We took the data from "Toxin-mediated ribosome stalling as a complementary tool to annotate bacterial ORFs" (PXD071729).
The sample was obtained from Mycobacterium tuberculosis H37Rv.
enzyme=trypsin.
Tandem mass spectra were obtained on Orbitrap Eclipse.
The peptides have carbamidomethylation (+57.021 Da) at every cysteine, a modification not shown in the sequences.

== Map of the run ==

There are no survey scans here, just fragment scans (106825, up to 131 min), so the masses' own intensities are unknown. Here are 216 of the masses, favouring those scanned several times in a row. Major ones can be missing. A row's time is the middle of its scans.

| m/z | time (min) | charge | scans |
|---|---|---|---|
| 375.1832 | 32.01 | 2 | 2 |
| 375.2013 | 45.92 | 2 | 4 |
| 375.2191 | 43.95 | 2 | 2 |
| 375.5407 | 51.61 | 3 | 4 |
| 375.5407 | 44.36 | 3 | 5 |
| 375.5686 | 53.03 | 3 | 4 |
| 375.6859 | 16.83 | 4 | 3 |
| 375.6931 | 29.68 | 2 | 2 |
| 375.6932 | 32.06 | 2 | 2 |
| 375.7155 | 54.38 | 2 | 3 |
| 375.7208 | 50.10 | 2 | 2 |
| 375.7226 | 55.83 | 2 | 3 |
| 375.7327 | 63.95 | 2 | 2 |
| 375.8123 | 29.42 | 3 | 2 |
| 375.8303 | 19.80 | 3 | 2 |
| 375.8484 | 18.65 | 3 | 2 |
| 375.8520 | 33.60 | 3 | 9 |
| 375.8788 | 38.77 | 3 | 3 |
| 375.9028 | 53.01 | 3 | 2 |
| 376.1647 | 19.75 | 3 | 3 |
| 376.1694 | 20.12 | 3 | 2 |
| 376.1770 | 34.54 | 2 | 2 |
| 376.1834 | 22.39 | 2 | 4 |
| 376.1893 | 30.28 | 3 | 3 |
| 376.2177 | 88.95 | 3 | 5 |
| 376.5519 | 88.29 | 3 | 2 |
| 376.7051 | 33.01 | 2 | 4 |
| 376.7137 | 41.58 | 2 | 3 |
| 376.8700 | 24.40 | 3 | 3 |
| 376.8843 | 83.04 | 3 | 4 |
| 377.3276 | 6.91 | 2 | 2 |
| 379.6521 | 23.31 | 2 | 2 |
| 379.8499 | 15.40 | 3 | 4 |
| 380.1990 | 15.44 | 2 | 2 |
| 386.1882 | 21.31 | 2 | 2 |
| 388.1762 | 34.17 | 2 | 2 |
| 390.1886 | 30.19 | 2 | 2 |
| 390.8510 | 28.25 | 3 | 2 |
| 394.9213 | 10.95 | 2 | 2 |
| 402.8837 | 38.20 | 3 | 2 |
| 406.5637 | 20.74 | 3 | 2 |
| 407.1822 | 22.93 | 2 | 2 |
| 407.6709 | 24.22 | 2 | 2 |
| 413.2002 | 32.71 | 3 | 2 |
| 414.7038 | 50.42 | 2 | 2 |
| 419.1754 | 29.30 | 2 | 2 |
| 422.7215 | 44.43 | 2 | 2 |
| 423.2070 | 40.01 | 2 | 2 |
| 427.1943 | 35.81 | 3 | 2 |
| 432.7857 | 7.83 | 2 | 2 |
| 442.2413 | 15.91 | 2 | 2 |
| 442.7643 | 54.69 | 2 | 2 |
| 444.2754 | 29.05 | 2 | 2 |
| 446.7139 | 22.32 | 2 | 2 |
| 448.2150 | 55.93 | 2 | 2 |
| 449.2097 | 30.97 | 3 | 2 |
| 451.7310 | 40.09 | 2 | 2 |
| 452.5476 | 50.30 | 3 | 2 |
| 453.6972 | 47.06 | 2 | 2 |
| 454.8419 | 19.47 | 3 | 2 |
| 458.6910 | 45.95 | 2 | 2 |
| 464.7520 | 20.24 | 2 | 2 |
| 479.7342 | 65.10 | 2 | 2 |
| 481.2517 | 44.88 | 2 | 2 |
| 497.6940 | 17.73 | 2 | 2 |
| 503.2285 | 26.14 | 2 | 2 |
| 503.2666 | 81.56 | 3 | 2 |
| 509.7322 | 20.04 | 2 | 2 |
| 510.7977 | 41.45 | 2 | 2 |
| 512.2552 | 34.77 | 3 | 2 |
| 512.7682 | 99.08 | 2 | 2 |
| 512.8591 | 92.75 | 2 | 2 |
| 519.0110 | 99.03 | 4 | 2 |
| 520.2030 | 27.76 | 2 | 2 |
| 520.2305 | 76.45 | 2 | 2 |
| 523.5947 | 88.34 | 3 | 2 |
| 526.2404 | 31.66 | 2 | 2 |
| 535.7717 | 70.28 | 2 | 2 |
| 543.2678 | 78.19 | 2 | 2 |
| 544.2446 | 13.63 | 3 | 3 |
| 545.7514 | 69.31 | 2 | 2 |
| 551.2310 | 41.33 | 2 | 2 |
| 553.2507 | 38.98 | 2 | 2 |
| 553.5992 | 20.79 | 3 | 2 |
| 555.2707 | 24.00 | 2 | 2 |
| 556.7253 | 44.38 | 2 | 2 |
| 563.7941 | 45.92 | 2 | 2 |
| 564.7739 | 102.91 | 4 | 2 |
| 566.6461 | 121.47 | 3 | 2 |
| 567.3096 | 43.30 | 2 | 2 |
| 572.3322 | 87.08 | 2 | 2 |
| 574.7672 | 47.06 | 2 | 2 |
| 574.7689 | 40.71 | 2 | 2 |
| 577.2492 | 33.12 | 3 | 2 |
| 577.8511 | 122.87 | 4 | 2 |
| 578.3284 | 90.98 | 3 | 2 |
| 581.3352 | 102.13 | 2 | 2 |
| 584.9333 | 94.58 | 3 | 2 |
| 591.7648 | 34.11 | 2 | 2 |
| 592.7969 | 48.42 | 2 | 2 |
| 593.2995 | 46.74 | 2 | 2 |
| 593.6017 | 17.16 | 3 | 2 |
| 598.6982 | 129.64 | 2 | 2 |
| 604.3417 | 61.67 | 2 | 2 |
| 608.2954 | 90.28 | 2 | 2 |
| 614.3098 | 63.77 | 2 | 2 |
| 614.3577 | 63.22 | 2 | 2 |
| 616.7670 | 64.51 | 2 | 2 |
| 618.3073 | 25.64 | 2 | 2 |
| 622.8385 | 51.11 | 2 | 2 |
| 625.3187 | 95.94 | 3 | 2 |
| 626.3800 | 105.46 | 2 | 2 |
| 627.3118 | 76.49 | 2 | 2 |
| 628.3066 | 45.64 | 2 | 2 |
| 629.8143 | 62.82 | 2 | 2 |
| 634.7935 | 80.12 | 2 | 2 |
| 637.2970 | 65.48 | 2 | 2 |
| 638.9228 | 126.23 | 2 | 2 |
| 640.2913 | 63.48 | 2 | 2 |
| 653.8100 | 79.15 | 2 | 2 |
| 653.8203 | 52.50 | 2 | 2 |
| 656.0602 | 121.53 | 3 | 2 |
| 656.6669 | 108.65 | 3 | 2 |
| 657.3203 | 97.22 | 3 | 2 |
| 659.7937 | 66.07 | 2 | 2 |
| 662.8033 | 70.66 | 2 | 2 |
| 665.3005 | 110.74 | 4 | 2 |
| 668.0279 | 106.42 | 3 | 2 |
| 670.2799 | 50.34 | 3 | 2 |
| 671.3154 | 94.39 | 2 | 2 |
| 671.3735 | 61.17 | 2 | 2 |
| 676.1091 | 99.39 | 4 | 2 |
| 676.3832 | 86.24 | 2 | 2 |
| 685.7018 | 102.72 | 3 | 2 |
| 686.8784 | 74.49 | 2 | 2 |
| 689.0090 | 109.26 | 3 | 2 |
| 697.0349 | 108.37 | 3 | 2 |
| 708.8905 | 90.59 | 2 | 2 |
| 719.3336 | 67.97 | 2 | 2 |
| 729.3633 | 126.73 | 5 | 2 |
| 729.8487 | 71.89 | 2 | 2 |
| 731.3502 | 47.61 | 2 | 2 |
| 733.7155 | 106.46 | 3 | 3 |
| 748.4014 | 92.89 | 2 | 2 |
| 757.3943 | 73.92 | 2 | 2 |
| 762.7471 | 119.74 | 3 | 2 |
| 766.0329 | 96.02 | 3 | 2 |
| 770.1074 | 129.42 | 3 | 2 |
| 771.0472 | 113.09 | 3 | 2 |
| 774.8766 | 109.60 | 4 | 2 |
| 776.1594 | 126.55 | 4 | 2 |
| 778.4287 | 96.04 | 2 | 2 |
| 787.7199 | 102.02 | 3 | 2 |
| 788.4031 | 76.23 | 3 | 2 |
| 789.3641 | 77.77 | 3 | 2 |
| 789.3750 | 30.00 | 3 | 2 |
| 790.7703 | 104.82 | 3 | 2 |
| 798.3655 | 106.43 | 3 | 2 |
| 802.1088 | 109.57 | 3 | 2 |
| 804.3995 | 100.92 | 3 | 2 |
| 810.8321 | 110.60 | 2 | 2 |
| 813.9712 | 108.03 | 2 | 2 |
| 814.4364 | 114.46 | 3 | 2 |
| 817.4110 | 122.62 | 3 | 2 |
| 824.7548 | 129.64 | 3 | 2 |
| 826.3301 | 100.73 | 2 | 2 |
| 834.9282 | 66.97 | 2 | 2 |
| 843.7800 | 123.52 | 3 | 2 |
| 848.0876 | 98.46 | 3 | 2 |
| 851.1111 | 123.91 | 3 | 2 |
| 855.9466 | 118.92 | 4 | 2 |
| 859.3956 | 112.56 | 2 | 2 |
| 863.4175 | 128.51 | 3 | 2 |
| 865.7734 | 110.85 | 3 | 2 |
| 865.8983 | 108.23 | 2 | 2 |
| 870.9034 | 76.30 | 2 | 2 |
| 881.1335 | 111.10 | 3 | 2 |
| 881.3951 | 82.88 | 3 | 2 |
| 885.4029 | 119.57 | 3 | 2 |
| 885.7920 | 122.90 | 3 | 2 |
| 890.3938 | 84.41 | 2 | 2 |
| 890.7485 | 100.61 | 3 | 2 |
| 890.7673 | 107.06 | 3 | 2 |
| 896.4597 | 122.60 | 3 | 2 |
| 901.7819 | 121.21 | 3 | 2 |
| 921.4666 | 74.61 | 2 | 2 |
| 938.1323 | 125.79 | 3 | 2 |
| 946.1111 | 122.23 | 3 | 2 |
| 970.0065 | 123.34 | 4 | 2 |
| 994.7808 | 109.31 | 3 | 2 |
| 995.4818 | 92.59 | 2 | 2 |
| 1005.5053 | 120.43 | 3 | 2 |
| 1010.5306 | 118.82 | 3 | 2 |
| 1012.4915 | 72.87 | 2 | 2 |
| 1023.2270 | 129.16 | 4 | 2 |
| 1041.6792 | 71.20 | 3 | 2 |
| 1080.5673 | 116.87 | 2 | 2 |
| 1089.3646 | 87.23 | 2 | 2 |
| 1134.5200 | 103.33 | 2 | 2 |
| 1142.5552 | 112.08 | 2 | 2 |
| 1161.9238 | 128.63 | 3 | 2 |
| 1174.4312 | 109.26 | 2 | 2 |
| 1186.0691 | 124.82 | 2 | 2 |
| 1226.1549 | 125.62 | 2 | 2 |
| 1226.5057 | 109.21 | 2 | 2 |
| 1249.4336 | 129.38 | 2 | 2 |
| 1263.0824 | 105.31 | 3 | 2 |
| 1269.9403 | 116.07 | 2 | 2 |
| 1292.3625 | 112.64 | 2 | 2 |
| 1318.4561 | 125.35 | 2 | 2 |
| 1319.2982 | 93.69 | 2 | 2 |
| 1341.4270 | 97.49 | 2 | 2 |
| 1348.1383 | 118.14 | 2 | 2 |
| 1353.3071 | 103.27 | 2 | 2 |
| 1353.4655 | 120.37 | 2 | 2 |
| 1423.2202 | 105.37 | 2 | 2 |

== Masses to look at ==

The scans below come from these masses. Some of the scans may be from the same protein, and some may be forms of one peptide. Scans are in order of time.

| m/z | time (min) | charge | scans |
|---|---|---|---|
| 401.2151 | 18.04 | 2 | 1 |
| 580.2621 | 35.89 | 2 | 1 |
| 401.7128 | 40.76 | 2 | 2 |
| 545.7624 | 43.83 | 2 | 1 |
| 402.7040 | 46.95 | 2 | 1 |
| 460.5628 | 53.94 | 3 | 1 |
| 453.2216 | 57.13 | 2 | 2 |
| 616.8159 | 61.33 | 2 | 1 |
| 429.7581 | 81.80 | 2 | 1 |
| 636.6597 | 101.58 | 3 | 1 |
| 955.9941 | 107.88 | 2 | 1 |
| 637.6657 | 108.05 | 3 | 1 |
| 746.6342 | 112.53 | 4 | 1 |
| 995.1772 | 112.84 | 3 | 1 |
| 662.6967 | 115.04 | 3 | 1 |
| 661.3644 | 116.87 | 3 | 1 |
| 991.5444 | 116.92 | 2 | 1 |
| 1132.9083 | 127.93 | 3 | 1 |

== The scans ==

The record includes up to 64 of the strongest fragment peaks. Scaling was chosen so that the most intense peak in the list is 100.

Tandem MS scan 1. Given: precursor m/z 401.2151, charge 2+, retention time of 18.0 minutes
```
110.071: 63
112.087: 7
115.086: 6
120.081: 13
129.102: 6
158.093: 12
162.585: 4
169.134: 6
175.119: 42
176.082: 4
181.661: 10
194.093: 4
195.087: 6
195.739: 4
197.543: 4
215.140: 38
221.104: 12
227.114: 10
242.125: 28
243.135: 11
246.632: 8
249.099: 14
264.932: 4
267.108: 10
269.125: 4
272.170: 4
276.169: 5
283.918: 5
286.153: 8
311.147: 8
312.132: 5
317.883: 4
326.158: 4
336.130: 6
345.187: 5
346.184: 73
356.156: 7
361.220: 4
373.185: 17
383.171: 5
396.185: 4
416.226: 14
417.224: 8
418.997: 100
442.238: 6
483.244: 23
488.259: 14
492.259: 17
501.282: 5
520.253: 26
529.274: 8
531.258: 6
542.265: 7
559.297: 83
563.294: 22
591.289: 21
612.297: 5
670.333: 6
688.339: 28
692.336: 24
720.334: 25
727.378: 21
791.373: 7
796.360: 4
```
Proposed sequence: LEAANQR - 99%
Protein: Probable conserved ATP-binding protein ABC transporter (Rv3197, O53343)
Marked peaks: 112.09 (Imm-R-17), 158.09 (y1-17), 175.12 (y1), 215.14 (a2), 243.14 (b2), 286.15 (y2-17), 417.22 (y3), 488.26 (y4), 542.27 (y5-17), 559.30 (y5), 670.33 (y6-18), 688.34 (y6)
Likely also present: SREFAEHGNR (3+, m/z 401.53): 346.18 (y3), 373.19 (b3), 483.24 (y4), 520.25 (b4), 591.29 (b5), 720.33 (b6)

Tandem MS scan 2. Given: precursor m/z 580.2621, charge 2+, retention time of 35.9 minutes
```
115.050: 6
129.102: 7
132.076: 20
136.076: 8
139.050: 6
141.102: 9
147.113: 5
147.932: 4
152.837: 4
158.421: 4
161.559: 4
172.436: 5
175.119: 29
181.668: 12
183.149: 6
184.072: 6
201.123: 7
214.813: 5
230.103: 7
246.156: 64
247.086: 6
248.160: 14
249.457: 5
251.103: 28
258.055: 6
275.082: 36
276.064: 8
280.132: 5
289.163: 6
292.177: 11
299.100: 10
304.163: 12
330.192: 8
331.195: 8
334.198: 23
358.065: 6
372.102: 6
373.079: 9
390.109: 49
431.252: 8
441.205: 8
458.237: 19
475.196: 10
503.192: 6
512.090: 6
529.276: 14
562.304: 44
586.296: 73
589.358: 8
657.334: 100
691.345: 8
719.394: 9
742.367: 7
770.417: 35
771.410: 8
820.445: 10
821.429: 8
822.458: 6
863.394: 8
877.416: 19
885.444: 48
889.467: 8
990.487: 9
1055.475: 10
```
Proposed sequence: NCDIAGAPDAR - 99%
Protein: Transcriptional regulatory protein (Probably TetR-family) (Rv3830c, P96248)
Marked peaks: 175.12 (y1), 246.16 (y2), 247.09 (a2), 258.06 (b2-17), 275.08 (b2), 276.06 (internal CD), 372.10 (b3-18), 373.08 (b3-17), 390.11 (b3), 458.24 (y4), 475.20 (a4), 503.19 (b4), 529.28 (y5), 586.30 (y6), 657.33 (y7), 770.42 (y8), 885.44 (y9)

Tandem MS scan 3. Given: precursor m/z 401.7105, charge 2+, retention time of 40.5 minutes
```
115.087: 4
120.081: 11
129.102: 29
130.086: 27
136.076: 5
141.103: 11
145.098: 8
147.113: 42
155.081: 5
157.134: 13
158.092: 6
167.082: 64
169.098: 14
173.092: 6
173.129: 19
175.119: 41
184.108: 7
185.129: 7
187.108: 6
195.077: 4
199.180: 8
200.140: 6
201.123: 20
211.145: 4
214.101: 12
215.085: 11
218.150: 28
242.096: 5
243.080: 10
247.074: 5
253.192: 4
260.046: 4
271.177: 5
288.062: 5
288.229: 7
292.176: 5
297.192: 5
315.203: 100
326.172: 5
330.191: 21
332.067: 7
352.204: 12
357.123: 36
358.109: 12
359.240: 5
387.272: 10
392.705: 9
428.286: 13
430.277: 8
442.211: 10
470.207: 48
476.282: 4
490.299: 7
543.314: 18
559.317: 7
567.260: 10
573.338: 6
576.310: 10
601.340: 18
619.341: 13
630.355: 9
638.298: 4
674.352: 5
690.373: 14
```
Proposed sequence: QMDLPAK - 99%
Protein: Probable conserved ATP-binding protein ABC transporter (Rv3197, O53343)
Marked peaks: 129.10 (y1-18), 130.09 (y1-17), 141.10 (internal PA-28), 147.11 (y1), 169.10 (internal PA), 200.14 (y2-18), 201.12 (y2-17), 211.15 (internal LP), 218.15 (y2), 242.10 (b2-18), 243.08 (b2-17), 247.07 (internal MD), 297.19 (y3-18), 315.20 (y3), 326.17 (internal DLP), 357.12 (b3-18), 358.11 (b3-17), 392.71 (parent-18^2), 428.29 (y4), 470.21 (b4-18), 543.31 (y5), 567.26 (b5-18), 638.30 (b6-18), 674.35 (y6)

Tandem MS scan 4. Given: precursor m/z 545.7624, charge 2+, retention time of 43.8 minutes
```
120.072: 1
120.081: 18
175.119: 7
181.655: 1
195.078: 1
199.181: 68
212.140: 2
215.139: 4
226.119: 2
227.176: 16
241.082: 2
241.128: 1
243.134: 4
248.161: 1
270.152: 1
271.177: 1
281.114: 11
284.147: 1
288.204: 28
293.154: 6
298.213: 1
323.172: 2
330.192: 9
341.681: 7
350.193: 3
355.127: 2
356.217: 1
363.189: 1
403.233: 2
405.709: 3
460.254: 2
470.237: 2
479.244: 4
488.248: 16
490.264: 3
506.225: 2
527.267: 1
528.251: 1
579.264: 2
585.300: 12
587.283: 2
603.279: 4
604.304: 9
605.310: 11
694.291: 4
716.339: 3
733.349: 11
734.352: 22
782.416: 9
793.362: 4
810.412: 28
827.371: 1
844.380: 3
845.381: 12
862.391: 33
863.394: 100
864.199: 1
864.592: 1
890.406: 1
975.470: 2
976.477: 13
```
Proposed sequence: TRTEPPQFD - 99%
Protein: Thioredoxin-like reductase Rv2466c (Rv2466c, O53193)
Marked peaks: 120.08 (Imm-F), 241.13 (b2-17), 281.11 (y2), 284.15 (b5-18^2), 293.15 (b5^2), 323.17 (internal PPQ), 341.68 (b6^2), 405.71 (b7^2), 460.25 (a4), 470.24 (b4-18), 479.24 (b8^2), 488.25 (b4), 506.23 (y4), 585.30 (b5), 603.28 (y5), 782.42 (a7), 810.41 (b7)
Likely also present: LIEENSDLR (2+, m/z 544.78): 175.12 (y1), 227.18 (b2), 288.20 (y2), 356.22 (b3), 403.23 (y3), 490.26 (y4), 604.30 (y5), 733.35 (y6), 862.39 (y7), 975.47 (y8)

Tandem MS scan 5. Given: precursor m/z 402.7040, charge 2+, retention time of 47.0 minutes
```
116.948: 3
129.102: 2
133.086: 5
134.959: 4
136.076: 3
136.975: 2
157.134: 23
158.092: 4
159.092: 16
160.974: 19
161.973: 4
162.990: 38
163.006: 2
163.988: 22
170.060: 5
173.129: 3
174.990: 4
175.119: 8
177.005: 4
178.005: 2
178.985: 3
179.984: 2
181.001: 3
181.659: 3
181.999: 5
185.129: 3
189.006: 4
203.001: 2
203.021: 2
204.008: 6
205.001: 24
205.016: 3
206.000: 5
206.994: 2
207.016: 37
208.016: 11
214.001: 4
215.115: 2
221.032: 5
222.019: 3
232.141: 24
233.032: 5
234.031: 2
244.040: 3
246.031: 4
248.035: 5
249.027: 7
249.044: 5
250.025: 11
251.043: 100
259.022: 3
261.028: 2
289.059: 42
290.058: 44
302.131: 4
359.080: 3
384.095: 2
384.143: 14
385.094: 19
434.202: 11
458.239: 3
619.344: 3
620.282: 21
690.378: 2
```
Proposed sequence: AIWSDGR - 95%
Protein: Probable conserved ATP-binding protein ABC transporter (Rv3197, O53343)
Marked peaks: 157.13 (a2), 158.09 (y1-17), 159.09 (Imm-W), 175.12 (y1), 185.13 (b2), 215.12 (y2-17), 232.14 (y2), 302.13 (y5-17^2), 434.20 (y4), 458.24 (b4), 620.28 (y5)

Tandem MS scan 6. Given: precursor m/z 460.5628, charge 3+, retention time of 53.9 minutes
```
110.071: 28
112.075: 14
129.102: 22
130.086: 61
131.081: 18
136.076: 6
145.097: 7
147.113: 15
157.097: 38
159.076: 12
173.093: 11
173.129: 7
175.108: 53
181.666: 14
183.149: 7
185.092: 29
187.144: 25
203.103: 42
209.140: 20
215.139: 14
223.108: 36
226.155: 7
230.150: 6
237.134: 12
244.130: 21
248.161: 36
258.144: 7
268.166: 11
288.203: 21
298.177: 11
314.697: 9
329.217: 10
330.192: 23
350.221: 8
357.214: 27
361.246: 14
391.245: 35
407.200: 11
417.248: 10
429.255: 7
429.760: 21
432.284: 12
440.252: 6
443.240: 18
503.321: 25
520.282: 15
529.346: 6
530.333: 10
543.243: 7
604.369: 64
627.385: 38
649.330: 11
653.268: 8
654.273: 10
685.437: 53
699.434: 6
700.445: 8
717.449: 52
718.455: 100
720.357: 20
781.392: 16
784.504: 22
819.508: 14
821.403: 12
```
Proposed sequence: SKDEVTAELMEK - 90%
Protein: Probable conserved ATP-binding protein ABC transporter (Rv3197, O53343)
Marked peaks: 129.10 (y1-18), 130.09 (y1-17), 147.11 (y1), 258.14 (y2-18), 407.20 (y3), 520.28 (y4), 649.33 (y5), 720.36 (y6), 821.40 (y7)
Likely also present: SADNHQVPIEIR (3+, m/z 460.24): 159.08 (b2), 288.20 (y2), 417.25 (y3), 530.33 (y4), 627.39 (y5), 653.27 (b6)

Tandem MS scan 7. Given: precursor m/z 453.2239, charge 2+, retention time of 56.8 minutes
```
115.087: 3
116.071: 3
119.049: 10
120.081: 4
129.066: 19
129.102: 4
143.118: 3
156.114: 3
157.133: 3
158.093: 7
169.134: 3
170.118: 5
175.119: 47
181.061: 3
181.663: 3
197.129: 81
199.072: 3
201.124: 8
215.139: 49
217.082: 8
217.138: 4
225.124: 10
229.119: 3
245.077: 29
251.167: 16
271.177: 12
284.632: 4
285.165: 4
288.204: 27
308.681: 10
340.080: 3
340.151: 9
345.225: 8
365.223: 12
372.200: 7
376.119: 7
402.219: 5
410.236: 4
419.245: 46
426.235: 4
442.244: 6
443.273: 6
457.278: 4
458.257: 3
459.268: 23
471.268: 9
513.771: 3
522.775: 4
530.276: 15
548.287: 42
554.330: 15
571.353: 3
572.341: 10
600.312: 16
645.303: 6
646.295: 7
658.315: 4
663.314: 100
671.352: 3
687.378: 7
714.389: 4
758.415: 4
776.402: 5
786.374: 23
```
Proposed sequence: EIDEMLR - 99%
Protein: Probable conserved ATP-binding protein ABC transporter (Rv3197, O53343)
Marked peaks: 158.09 (y1-17), 175.12 (y1), 201.12 (internal ID-28), 215.14 (a2), 217.08 (internal DE-28), 225.12 (b2-18), 229.12 (internal ID), 245.08 (internal DE), 271.18 (y2-17), 288.20 (y2), 340.15 (b3-18), 376.12 (internal DEM), 402.22 (y3-17), 419.25 (y3), 530.28 (y4-18), 548.29 (y4), 645.30 (y5-18), 663.31 (y5), 776.40 (y6)

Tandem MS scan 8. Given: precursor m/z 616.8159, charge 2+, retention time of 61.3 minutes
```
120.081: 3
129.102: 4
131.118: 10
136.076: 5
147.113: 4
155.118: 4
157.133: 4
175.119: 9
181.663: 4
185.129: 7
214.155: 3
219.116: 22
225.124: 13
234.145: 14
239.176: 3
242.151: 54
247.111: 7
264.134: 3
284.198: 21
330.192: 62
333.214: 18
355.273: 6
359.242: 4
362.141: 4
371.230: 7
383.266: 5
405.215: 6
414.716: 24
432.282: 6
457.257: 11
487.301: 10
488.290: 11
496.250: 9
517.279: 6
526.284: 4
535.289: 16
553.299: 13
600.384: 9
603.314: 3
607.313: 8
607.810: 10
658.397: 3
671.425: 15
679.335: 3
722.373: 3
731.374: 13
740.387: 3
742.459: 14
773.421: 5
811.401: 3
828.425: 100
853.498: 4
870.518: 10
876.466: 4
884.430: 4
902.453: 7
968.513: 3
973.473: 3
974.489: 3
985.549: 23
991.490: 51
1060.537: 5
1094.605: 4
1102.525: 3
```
Proposed sequence: IQYPGADEALR - 99%
Protein: Probable conserved ATP-binding protein ABC transporter (Rv3197, O53343)
Marked peaks: 136.08 (Imm-Y), 157.13 (internal AL-28), 175.12 (y1), 185.13 (internal AL), 214.16 (a2), 225.12 (b2-17), 242.15 (b2), 359.24 (y3), 405.22 (b3), 414.72 (y8^2), 488.29 (y4), 496.25 (y9^2), 603.31 (y5), 607.81 (parent-18^2), 731.37 (y7), 811.40 (y8-17), 828.43 (y8), 973.47 (y9-18), 991.49 (y9), 1102.53 (y10-17)
Likely also present: M[+15.9949]VDQAALGAAIR (2+, m/z 616.33): 247.11 (b2), 362.14 (b3), 487.30 (y5), 600.38 (y6), 671.43 (y7), 742.46 (y8), 870.52 (y9), 985.55 (y10)

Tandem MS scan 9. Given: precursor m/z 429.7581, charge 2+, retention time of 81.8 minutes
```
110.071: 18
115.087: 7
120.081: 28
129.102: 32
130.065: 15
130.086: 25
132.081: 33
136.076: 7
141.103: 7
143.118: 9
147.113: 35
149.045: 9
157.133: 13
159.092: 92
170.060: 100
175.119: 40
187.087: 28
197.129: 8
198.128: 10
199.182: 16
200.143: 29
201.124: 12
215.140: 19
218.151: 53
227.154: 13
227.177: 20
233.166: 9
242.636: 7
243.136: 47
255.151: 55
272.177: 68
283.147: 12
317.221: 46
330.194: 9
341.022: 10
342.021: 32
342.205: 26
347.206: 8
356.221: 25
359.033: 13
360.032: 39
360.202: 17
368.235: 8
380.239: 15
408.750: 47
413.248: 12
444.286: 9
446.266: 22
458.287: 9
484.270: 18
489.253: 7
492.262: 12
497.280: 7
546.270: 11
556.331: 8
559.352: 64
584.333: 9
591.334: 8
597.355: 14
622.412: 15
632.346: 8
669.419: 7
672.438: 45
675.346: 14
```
Proposed sequence: WILEVAK - 99%
Protein: Thioredoxin-like reductase Rv2466c (Rv2466c, O53193)
Marked peaks: 129.10 (y1-18), 130.09 (y1-17), 147.11 (y1), 159.09 (Imm-W), 200.14 (y2-18), 201.12 (y2-17), 218.15 (y2), 272.18 (a2), 317.22 (y3), 342.21 (internal LEV), 356.22 (internal ILE), 413.25 (b3), 446.27 (y4), 559.35 (y5), 672.44 (y6)

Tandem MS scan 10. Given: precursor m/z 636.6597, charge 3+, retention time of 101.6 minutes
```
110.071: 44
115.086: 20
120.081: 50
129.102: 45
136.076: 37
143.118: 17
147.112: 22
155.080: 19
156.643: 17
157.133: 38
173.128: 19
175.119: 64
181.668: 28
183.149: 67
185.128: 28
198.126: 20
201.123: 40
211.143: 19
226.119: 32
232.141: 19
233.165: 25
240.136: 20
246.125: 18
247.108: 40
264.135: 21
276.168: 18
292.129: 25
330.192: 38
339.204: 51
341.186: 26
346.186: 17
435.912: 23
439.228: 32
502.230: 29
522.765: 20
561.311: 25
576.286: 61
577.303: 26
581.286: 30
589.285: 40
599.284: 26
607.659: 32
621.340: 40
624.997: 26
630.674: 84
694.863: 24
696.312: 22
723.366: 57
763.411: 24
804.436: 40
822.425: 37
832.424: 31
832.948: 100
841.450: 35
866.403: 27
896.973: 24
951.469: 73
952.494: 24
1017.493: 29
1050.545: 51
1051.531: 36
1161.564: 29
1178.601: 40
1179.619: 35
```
Proposed sequence: QYVEPIQVEVFHYTR - 99%
Protein: Probable conserved ATP-binding protein ABC transporter (Rv3197, O53343)
Marked peaks: 110.07 (Imm-H), 120.08 (Imm-F), 136.08 (Imm-Y), 175.12 (y1), 264.14 (a2), 276.17 (y2), 292.13 (b2), 339.20 (internal PIQ), 439.23 (y3), 502.23 (b4-18), 576.29 (y4), 581.29 (y9-17^2), 599.28 (b5-18), 694.86 (y11^2), 723.37 (y5), 822.43 (y6), 951.47 (y7), 1050.55 (y8), 1161.56 (y9-17), 1178.60 (y9)

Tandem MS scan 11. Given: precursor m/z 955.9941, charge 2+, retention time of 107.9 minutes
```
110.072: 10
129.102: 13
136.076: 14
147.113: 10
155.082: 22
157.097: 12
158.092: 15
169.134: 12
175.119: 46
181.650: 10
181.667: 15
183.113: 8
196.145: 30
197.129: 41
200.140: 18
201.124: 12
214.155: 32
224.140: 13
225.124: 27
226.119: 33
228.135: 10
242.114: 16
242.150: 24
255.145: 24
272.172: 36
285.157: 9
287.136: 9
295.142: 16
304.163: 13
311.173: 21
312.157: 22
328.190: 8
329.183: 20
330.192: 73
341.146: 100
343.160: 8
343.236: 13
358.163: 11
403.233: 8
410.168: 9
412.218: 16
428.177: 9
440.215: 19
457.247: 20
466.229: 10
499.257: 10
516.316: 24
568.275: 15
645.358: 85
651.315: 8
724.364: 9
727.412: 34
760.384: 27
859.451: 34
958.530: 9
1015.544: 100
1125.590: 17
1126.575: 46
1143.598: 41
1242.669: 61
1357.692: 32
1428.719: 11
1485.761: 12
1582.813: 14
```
Proposed sequence: QLSPGADVQGVVDELVER - 99%
Protein: Probable conserved ATP-binding protein ABC transporter (Rv3197, O53343)
Marked peaks: 129.10 (internal GV-28), 155.08 (internal PG), 157.10 (internal GV), 158.09 (y1-17), 175.12 (y1), 183.11 (internal LS-18), 200.14 (internal VQ-28), 201.12 (internal LS), 214.16 (a2), 224.14 (b2-18), 225.12 (b2-17), 226.12 (internal PGA), 228.14 (internal VQ), 242.11 (internal SPG), 242.15 (b2), 285.16 (internal VQG), 287.14 (y2-17), 304.16 (y2), 311.17 (b3-18), 312.16 (b3-17), 329.18 (b3), 341.15 (internal PGAD), 343.16 (internal DVQ), 358.16 (internal DEL), 403.23 (y3), 440.22 (internal PGADV), 466.23 (b5-17), 516.32 (y4), 568.28 (internal PGADVQ), 645.36 (y5), 651.32 (b7-18), 760.38 (y6), 859.45 (y7), 958.53 (y8), 1015.54 (y9), 1125.59 (y10-18), 1126.58 (y10-17), 1143.60 (y10), 1242.67 (y11), 1357.69 (y12), 1428.72 (y13), 1485.76 (y14), 1582.81 (y15)

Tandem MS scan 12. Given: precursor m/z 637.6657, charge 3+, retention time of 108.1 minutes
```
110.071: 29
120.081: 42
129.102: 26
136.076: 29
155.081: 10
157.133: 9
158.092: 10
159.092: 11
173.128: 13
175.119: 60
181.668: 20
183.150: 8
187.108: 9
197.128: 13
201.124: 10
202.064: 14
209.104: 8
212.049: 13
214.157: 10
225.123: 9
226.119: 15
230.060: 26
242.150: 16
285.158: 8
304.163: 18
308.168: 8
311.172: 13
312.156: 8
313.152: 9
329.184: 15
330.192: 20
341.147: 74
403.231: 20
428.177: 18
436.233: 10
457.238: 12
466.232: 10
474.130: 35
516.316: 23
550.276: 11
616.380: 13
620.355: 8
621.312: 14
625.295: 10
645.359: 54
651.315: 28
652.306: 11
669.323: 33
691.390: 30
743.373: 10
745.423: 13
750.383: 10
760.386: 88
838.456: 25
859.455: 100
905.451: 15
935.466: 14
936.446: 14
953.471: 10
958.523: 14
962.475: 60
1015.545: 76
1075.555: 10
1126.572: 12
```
Same neutral mass as scan 11, at another charge and at about the same time. Shared peaks include that scan's y2, y3, y4, y5, y6, y7, y8 and y9.
Proposed sequence: QLSPGADVQGVVDELVER - 99%
Protein: Probable conserved ATP-binding protein ABC transporter (Rv3197, O53343)
Marked peaks: 155.08 (internal PG), 158.09 (y1-17), 173.13 (internal LS-28), 175.12 (y1), 201.12 (internal LS), 214.16 (a2), 225.12 (b2-17), 226.12 (internal PGA), 242.15 (b2), 285.16 (internal VQG), 304.16 (y2), 311.17 (b3-18), 312.16 (b3-17), 313.15 (internal SPGA), 329.18 (b3), 341.15 (internal PGAD), 403.23 (y3), 466.23 (b5-17), 516.32 (y4), 645.36 (y5), 651.32 (b7-18), 669.32 (b7), 750.38 (b8-18), 760.39 (y6), 859.46 (y7), 935.47 (b10-18), 936.45 (b10-17), 953.47 (b10), 958.52 (y8), 1015.55 (y9), 1126.57 (y10-17)

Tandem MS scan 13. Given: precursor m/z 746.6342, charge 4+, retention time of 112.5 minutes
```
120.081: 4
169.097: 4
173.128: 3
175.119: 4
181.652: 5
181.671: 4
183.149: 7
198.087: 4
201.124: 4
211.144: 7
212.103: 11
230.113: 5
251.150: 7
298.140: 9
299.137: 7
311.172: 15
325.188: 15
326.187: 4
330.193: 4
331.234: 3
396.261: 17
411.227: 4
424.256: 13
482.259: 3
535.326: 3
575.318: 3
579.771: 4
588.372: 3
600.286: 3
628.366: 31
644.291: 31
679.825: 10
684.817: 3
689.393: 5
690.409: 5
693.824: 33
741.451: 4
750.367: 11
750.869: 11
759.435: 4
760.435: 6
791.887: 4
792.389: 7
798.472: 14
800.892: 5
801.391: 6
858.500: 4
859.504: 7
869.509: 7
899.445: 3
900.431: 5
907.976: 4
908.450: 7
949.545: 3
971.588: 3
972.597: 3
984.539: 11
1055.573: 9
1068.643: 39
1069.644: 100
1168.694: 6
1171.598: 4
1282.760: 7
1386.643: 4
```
Proposed sequence: IHNQGNHELDEVITQSLADAGLPAELAK - 99%
Protein: Thioredoxin-like reductase Rv2466c (Rv2466c, O53193)
Marked peaks: 201.12 (y2-17), 251.15 (b2), 298.14 (internal PAE), 331.23 (y3), 411.23 (internal LPAE), 482.26 (internal PAELA), 579.77 (b10^2), 628.37 (y6), 644.29 (b11^2), 684.82 (b12-18^2), 693.82 (b12^2), 741.45 (y7), 750.37 (b13^2), 750.87 (b13^2 iso1), 791.89 (b14-18^2), 792.39 (b14-18^2 iso1), 798.47 (y8), 800.89 (b14^2), 801.39 (b14^2 iso1), 869.51 (y9), 984.54 (y10), 1055.57 (y11), 1386.64 (b12)
Likely also present: LPNVPIVALVETAR (2+, m/z 746.45): 175.12 (y1), 211.14 (b2), 325.19 (b3), 424.26 (b4), 575.32 (y5), 759.44 (y7), 858.50 (y8), 971.59 (y9), 1068.64 (y10)

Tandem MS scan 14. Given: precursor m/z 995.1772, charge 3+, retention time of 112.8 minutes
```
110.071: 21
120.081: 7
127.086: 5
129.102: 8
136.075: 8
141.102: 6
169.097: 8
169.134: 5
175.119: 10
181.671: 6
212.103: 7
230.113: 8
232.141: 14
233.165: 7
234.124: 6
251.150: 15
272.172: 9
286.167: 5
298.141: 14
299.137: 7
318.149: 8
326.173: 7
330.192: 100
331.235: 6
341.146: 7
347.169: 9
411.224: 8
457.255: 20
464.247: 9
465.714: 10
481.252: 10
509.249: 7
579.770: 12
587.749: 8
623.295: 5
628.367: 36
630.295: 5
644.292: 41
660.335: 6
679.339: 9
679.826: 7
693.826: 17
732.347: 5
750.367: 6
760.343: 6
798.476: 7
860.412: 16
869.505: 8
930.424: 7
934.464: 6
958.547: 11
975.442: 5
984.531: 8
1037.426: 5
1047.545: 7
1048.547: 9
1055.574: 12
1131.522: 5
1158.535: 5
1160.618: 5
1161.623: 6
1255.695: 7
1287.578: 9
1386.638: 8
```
The same neutral mass as scan 13, in a different charge state and at about the same time. The peaks in common include scan 13's b12^2, b13^2, y3, y6, y8, y9, y10 and y11.
Proposed sequence: IHNQGNHELDEVITQSLADAGLPAELAK - 99%
Protein: Thioredoxin-like reductase Rv2466c (Rv2466c, O53193)
Marked peaks: 110.07 (Imm-H), 129.10 (y1-18), 251.15 (b2), 298.14 (internal PAE), 331.24 (y3), 411.22 (internal LPAE), 465.71 (b8^2), 579.77 (b10^2), 628.37 (y6), 644.29 (b11^2), 693.83 (b12^2), 750.37 (b13^2), 798.48 (y8), 869.51 (y9), 930.42 (b8), 984.53 (y10), 1055.57 (y11), 1158.54 (b10), 1160.62 (y22^2), 1255.70 (y13), 1287.58 (b11), 1386.64 (b12)

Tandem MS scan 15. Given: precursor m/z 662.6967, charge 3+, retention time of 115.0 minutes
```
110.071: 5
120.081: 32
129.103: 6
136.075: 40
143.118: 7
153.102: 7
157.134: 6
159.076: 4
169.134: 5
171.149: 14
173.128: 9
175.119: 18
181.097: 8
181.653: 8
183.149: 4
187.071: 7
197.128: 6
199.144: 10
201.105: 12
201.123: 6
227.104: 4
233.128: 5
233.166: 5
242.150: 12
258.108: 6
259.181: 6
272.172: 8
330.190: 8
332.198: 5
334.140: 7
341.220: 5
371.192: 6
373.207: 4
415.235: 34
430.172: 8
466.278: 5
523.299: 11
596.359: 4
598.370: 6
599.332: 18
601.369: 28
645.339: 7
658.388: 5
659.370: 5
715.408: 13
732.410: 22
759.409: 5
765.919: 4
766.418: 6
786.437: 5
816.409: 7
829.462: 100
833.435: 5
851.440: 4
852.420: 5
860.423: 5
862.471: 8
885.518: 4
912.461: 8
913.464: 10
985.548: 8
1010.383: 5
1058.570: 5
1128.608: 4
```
Proposed sequence: VVIQEW[+3.9949]IEGVPMAEIIR - 85%
Protein: Probable conserved ATP-binding protein ABC transporter (Rv3197, O53343)
Marked peaks: 171.15 (a2), 175.12 (y1), 199.14 (b2), 341.22 (internal VIQ), 371.19 (internal IQE), 415.24 (y7^2), 601.37 (y5), 732.41 (y6), 759.41 (b6), 829.46 (y7), 985.55 (y9), 1058.57 (b9)

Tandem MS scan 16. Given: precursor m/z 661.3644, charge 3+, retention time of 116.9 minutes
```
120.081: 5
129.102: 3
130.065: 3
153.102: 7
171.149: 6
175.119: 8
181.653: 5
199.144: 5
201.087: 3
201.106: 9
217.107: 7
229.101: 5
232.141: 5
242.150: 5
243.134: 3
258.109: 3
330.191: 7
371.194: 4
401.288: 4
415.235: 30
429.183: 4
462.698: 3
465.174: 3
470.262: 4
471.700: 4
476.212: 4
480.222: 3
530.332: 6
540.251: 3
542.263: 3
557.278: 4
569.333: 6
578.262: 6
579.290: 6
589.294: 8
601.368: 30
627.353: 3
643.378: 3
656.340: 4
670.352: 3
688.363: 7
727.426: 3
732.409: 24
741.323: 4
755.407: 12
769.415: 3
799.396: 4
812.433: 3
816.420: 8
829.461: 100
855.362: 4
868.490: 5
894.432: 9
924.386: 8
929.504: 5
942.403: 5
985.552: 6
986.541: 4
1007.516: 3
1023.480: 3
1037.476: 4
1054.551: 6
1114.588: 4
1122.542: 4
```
Relative to scan 15, this peptide measures about 4.00 Da lighter. Recurring here: scan 15's b2, y1, y5, y6, y7, y7^2 and y9. Moved by the same mass: that scan's b6 to 755.41, b9 to 1054.55.
Proposed sequence: VVIQEWIEGVPMAEIIR - 99%
Protein: Probable conserved ATP-binding protein ABC transporter (Rv3197, O53343)
Marked peaks: 171.15 (a2), 175.12 (y1), 199.14 (b2), 201.09 (internal AE), 201.11 (internal PM-28), 229.10 (internal PM), 242.15 (internal IQ), 243.13 (internal IE), 258.11 (internal QE), 371.19 (internal IQE), 401.29 (y3), 415.24 (y7^2), 429.18 (internal PMAE), 470.26 (internal VIQE), 530.33 (y4), 542.26 (internal PMAEI), 569.33 (b5), 601.37 (y5), 732.41 (y6), 755.41 (b6), 812.43 (y7-17), 829.46 (y7), 868.49 (b7), 985.55 (y9), 1054.55 (b9), 1114.59 (y10)

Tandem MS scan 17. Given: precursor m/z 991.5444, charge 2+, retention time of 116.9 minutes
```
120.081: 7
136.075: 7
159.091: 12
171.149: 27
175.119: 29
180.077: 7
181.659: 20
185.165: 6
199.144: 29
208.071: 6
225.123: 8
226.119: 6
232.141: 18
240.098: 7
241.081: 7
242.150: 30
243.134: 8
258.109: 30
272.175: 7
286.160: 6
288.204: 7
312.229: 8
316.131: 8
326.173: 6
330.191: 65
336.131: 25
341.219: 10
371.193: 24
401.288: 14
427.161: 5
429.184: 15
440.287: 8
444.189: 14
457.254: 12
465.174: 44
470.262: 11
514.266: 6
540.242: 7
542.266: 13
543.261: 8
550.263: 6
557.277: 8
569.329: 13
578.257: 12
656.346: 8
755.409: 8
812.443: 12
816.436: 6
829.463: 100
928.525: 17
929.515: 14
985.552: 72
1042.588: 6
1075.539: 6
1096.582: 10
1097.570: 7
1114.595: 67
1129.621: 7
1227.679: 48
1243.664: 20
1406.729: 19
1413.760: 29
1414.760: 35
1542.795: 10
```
Same neutral mass as scan 16, in a different charge state and at about the same time. Recurring here: that scan's b2, b5, b6, y1, y3, y7, y9 and y10.
Proposed sequence: VVIQEWIEGVPMAEIIR - 99%
Protein: Probable conserved ATP-binding protein ABC transporter (Rv3197, O53343)
Marked peaks: 159.09 (Imm-W), 171.15 (a2), 175.12 (y1), 199.14 (b2), 225.12 (internal IE-18), 240.10 (internal QE-18), 242.15 (internal IQ), 243.13 (internal IE), 258.11 (internal QE), 288.20 (y2), 312.23 (b3), 316.13 (internal EW), 341.22 (internal VIQ), 371.19 (internal IQE), 401.29 (y3), 429.18 (internal PMAE), 440.29 (b4), 444.19 (internal QEW), 470.26 (internal VIQE), 542.27 (internal PMAEI), 569.33 (b5), 755.41 (b6), 812.44 (y7-17), 829.46 (y7), 928.53 (y8), 985.55 (y9), 1096.58 (y10-18), 1097.57 (y10-17), 1114.60 (y10), 1227.68 (y11), 1413.76 (y12), 1414.76 (y12 iso1), 1542.80 (y13)

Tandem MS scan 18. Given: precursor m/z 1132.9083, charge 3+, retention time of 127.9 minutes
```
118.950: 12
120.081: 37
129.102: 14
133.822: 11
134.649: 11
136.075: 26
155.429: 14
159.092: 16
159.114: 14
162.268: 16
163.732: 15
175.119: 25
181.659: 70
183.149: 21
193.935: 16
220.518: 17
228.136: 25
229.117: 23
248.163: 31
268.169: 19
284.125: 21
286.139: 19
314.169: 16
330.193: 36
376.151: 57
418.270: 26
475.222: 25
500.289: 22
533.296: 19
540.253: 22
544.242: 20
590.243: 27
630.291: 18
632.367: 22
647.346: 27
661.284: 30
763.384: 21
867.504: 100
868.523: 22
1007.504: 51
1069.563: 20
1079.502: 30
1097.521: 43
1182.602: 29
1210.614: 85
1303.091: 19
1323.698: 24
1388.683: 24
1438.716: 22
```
Proposed sequence: AALDARPADESIIDSVQAAIFSFPYDVDAVTK via the M+1 peak - 90%
Protein: Transcriptional regulatory protein (Probably TetR-family) (Rv3830c, P96248)
Marked peaks: 120.08 (Imm-F), 129.10 (y1-18), 136.08 (Imm-Y), 248.16 (y2), 284.13 (internal PAD), 286.14 (internal VDA), 376.15 (internal PYD), 418.27 (y4), 475.22 (internal PYDV), 533.30 (y5), 632.37 (y6), 661.28 (internal PYDVDA), 763.38 (b15^2), 1007.50 (y9), 1069.56 (b21-17^2), 1097.52 (b11), 1210.61 (b12), 1323.70 (b13), 1388.68 (y12), 1438.72 (b14)

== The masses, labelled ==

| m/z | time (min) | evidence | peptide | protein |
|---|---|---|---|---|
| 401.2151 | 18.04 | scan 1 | LEAANQR | Probable conserved ATP-binding protein ABC transporter (O53343) |
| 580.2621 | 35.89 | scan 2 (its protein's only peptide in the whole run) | NCDIAGAPDAR | Transcriptional regulatory protein (Probably TetR-family) (P96248) (rests on one peptide) |
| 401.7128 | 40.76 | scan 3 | QMDLPAK | Probable conserved ATP-binding protein ABC transporter (O53343) |
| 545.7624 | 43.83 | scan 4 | TRTEPPQFD | Rv2466c |
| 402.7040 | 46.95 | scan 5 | AIWSDGR | Probable conserved ATP-binding protein ABC transporter (O53343) |
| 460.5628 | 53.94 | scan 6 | SKDEVTAELMEK | Probable conserved ATP-binding protein ABC transporter (O53343) |
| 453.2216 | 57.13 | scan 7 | EIDEMLR | Probable conserved ATP-binding protein ABC transporter (O53343) |
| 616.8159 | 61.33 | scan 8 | IQYPGADEALR | Probable conserved ATP-binding protein ABC transporter (O53343) |
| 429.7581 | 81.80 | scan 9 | WILEVAK | Rv2466c |
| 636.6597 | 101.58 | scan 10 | QYVEPIQVEVFHYTR | Probable conserved ATP-binding protein ABC transporter (O53343) |
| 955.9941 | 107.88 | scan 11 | QLSPGADVQGVVDELVER | Probable conserved ATP-binding protein ABC transporter (O53343) |
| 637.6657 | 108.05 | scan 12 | QLSPGADVQGVVDELVER | Probable conserved ATP-binding protein ABC transporter (O53343) |
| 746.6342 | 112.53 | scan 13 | IHNQGNHELDEVITQSLADAGLPAELAK | Rv2466c |
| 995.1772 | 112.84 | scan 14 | IHNQGNHELDEVITQSLADAGLPAELAK | Rv2466c |
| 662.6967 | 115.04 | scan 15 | VVIQEW[+3.9949]IEGVPMAEIIR | Probable conserved ATP-binding protein ABC transporter (O53343) |
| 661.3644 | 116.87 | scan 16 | VVIQEWIEGVPMAEIIR | Probable conserved ATP-binding protein ABC transporter (O53343) |
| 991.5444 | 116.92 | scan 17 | VVIQEWIEGVPMAEIIR | Probable conserved ATP-binding protein ABC transporter (O53343) |
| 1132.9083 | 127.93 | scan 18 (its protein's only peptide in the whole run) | AALDARPADESIIDSVQAAIFSFPYDVDAVTK via the M+1 peak | Transcriptional regulatory protein (Probably TetR-family) (P96248) (rests on one peptide) |

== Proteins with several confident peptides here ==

- Scans 1, 3, 5, 6, 7, 8, 10, 11, 12, 15, 16 and 17: 9 peptides of Probable conserved ATP-binding protein ABC transporter (Rv3197, O53343). These scans cover residues 43-54, 146-152, 158-168, 183-200, 209-215, 239-255, 354-375 and 398-404 of its 447 residues.
- Scans 2 and 18: 2 peptides of Transcriptional regulatory protein (Probably TetR-family) (Rv3830c, P96248). These scans cover residues 73-104 and 141-151 of its 209 residues.
- Scans 4, 9, 13 and 14: 3 peptides of Thioredoxin-like reductase Rv2466c (Rv2466c, O53193). These scans cover residues 28-34, 98-125 and 199-207 of its 207 residues.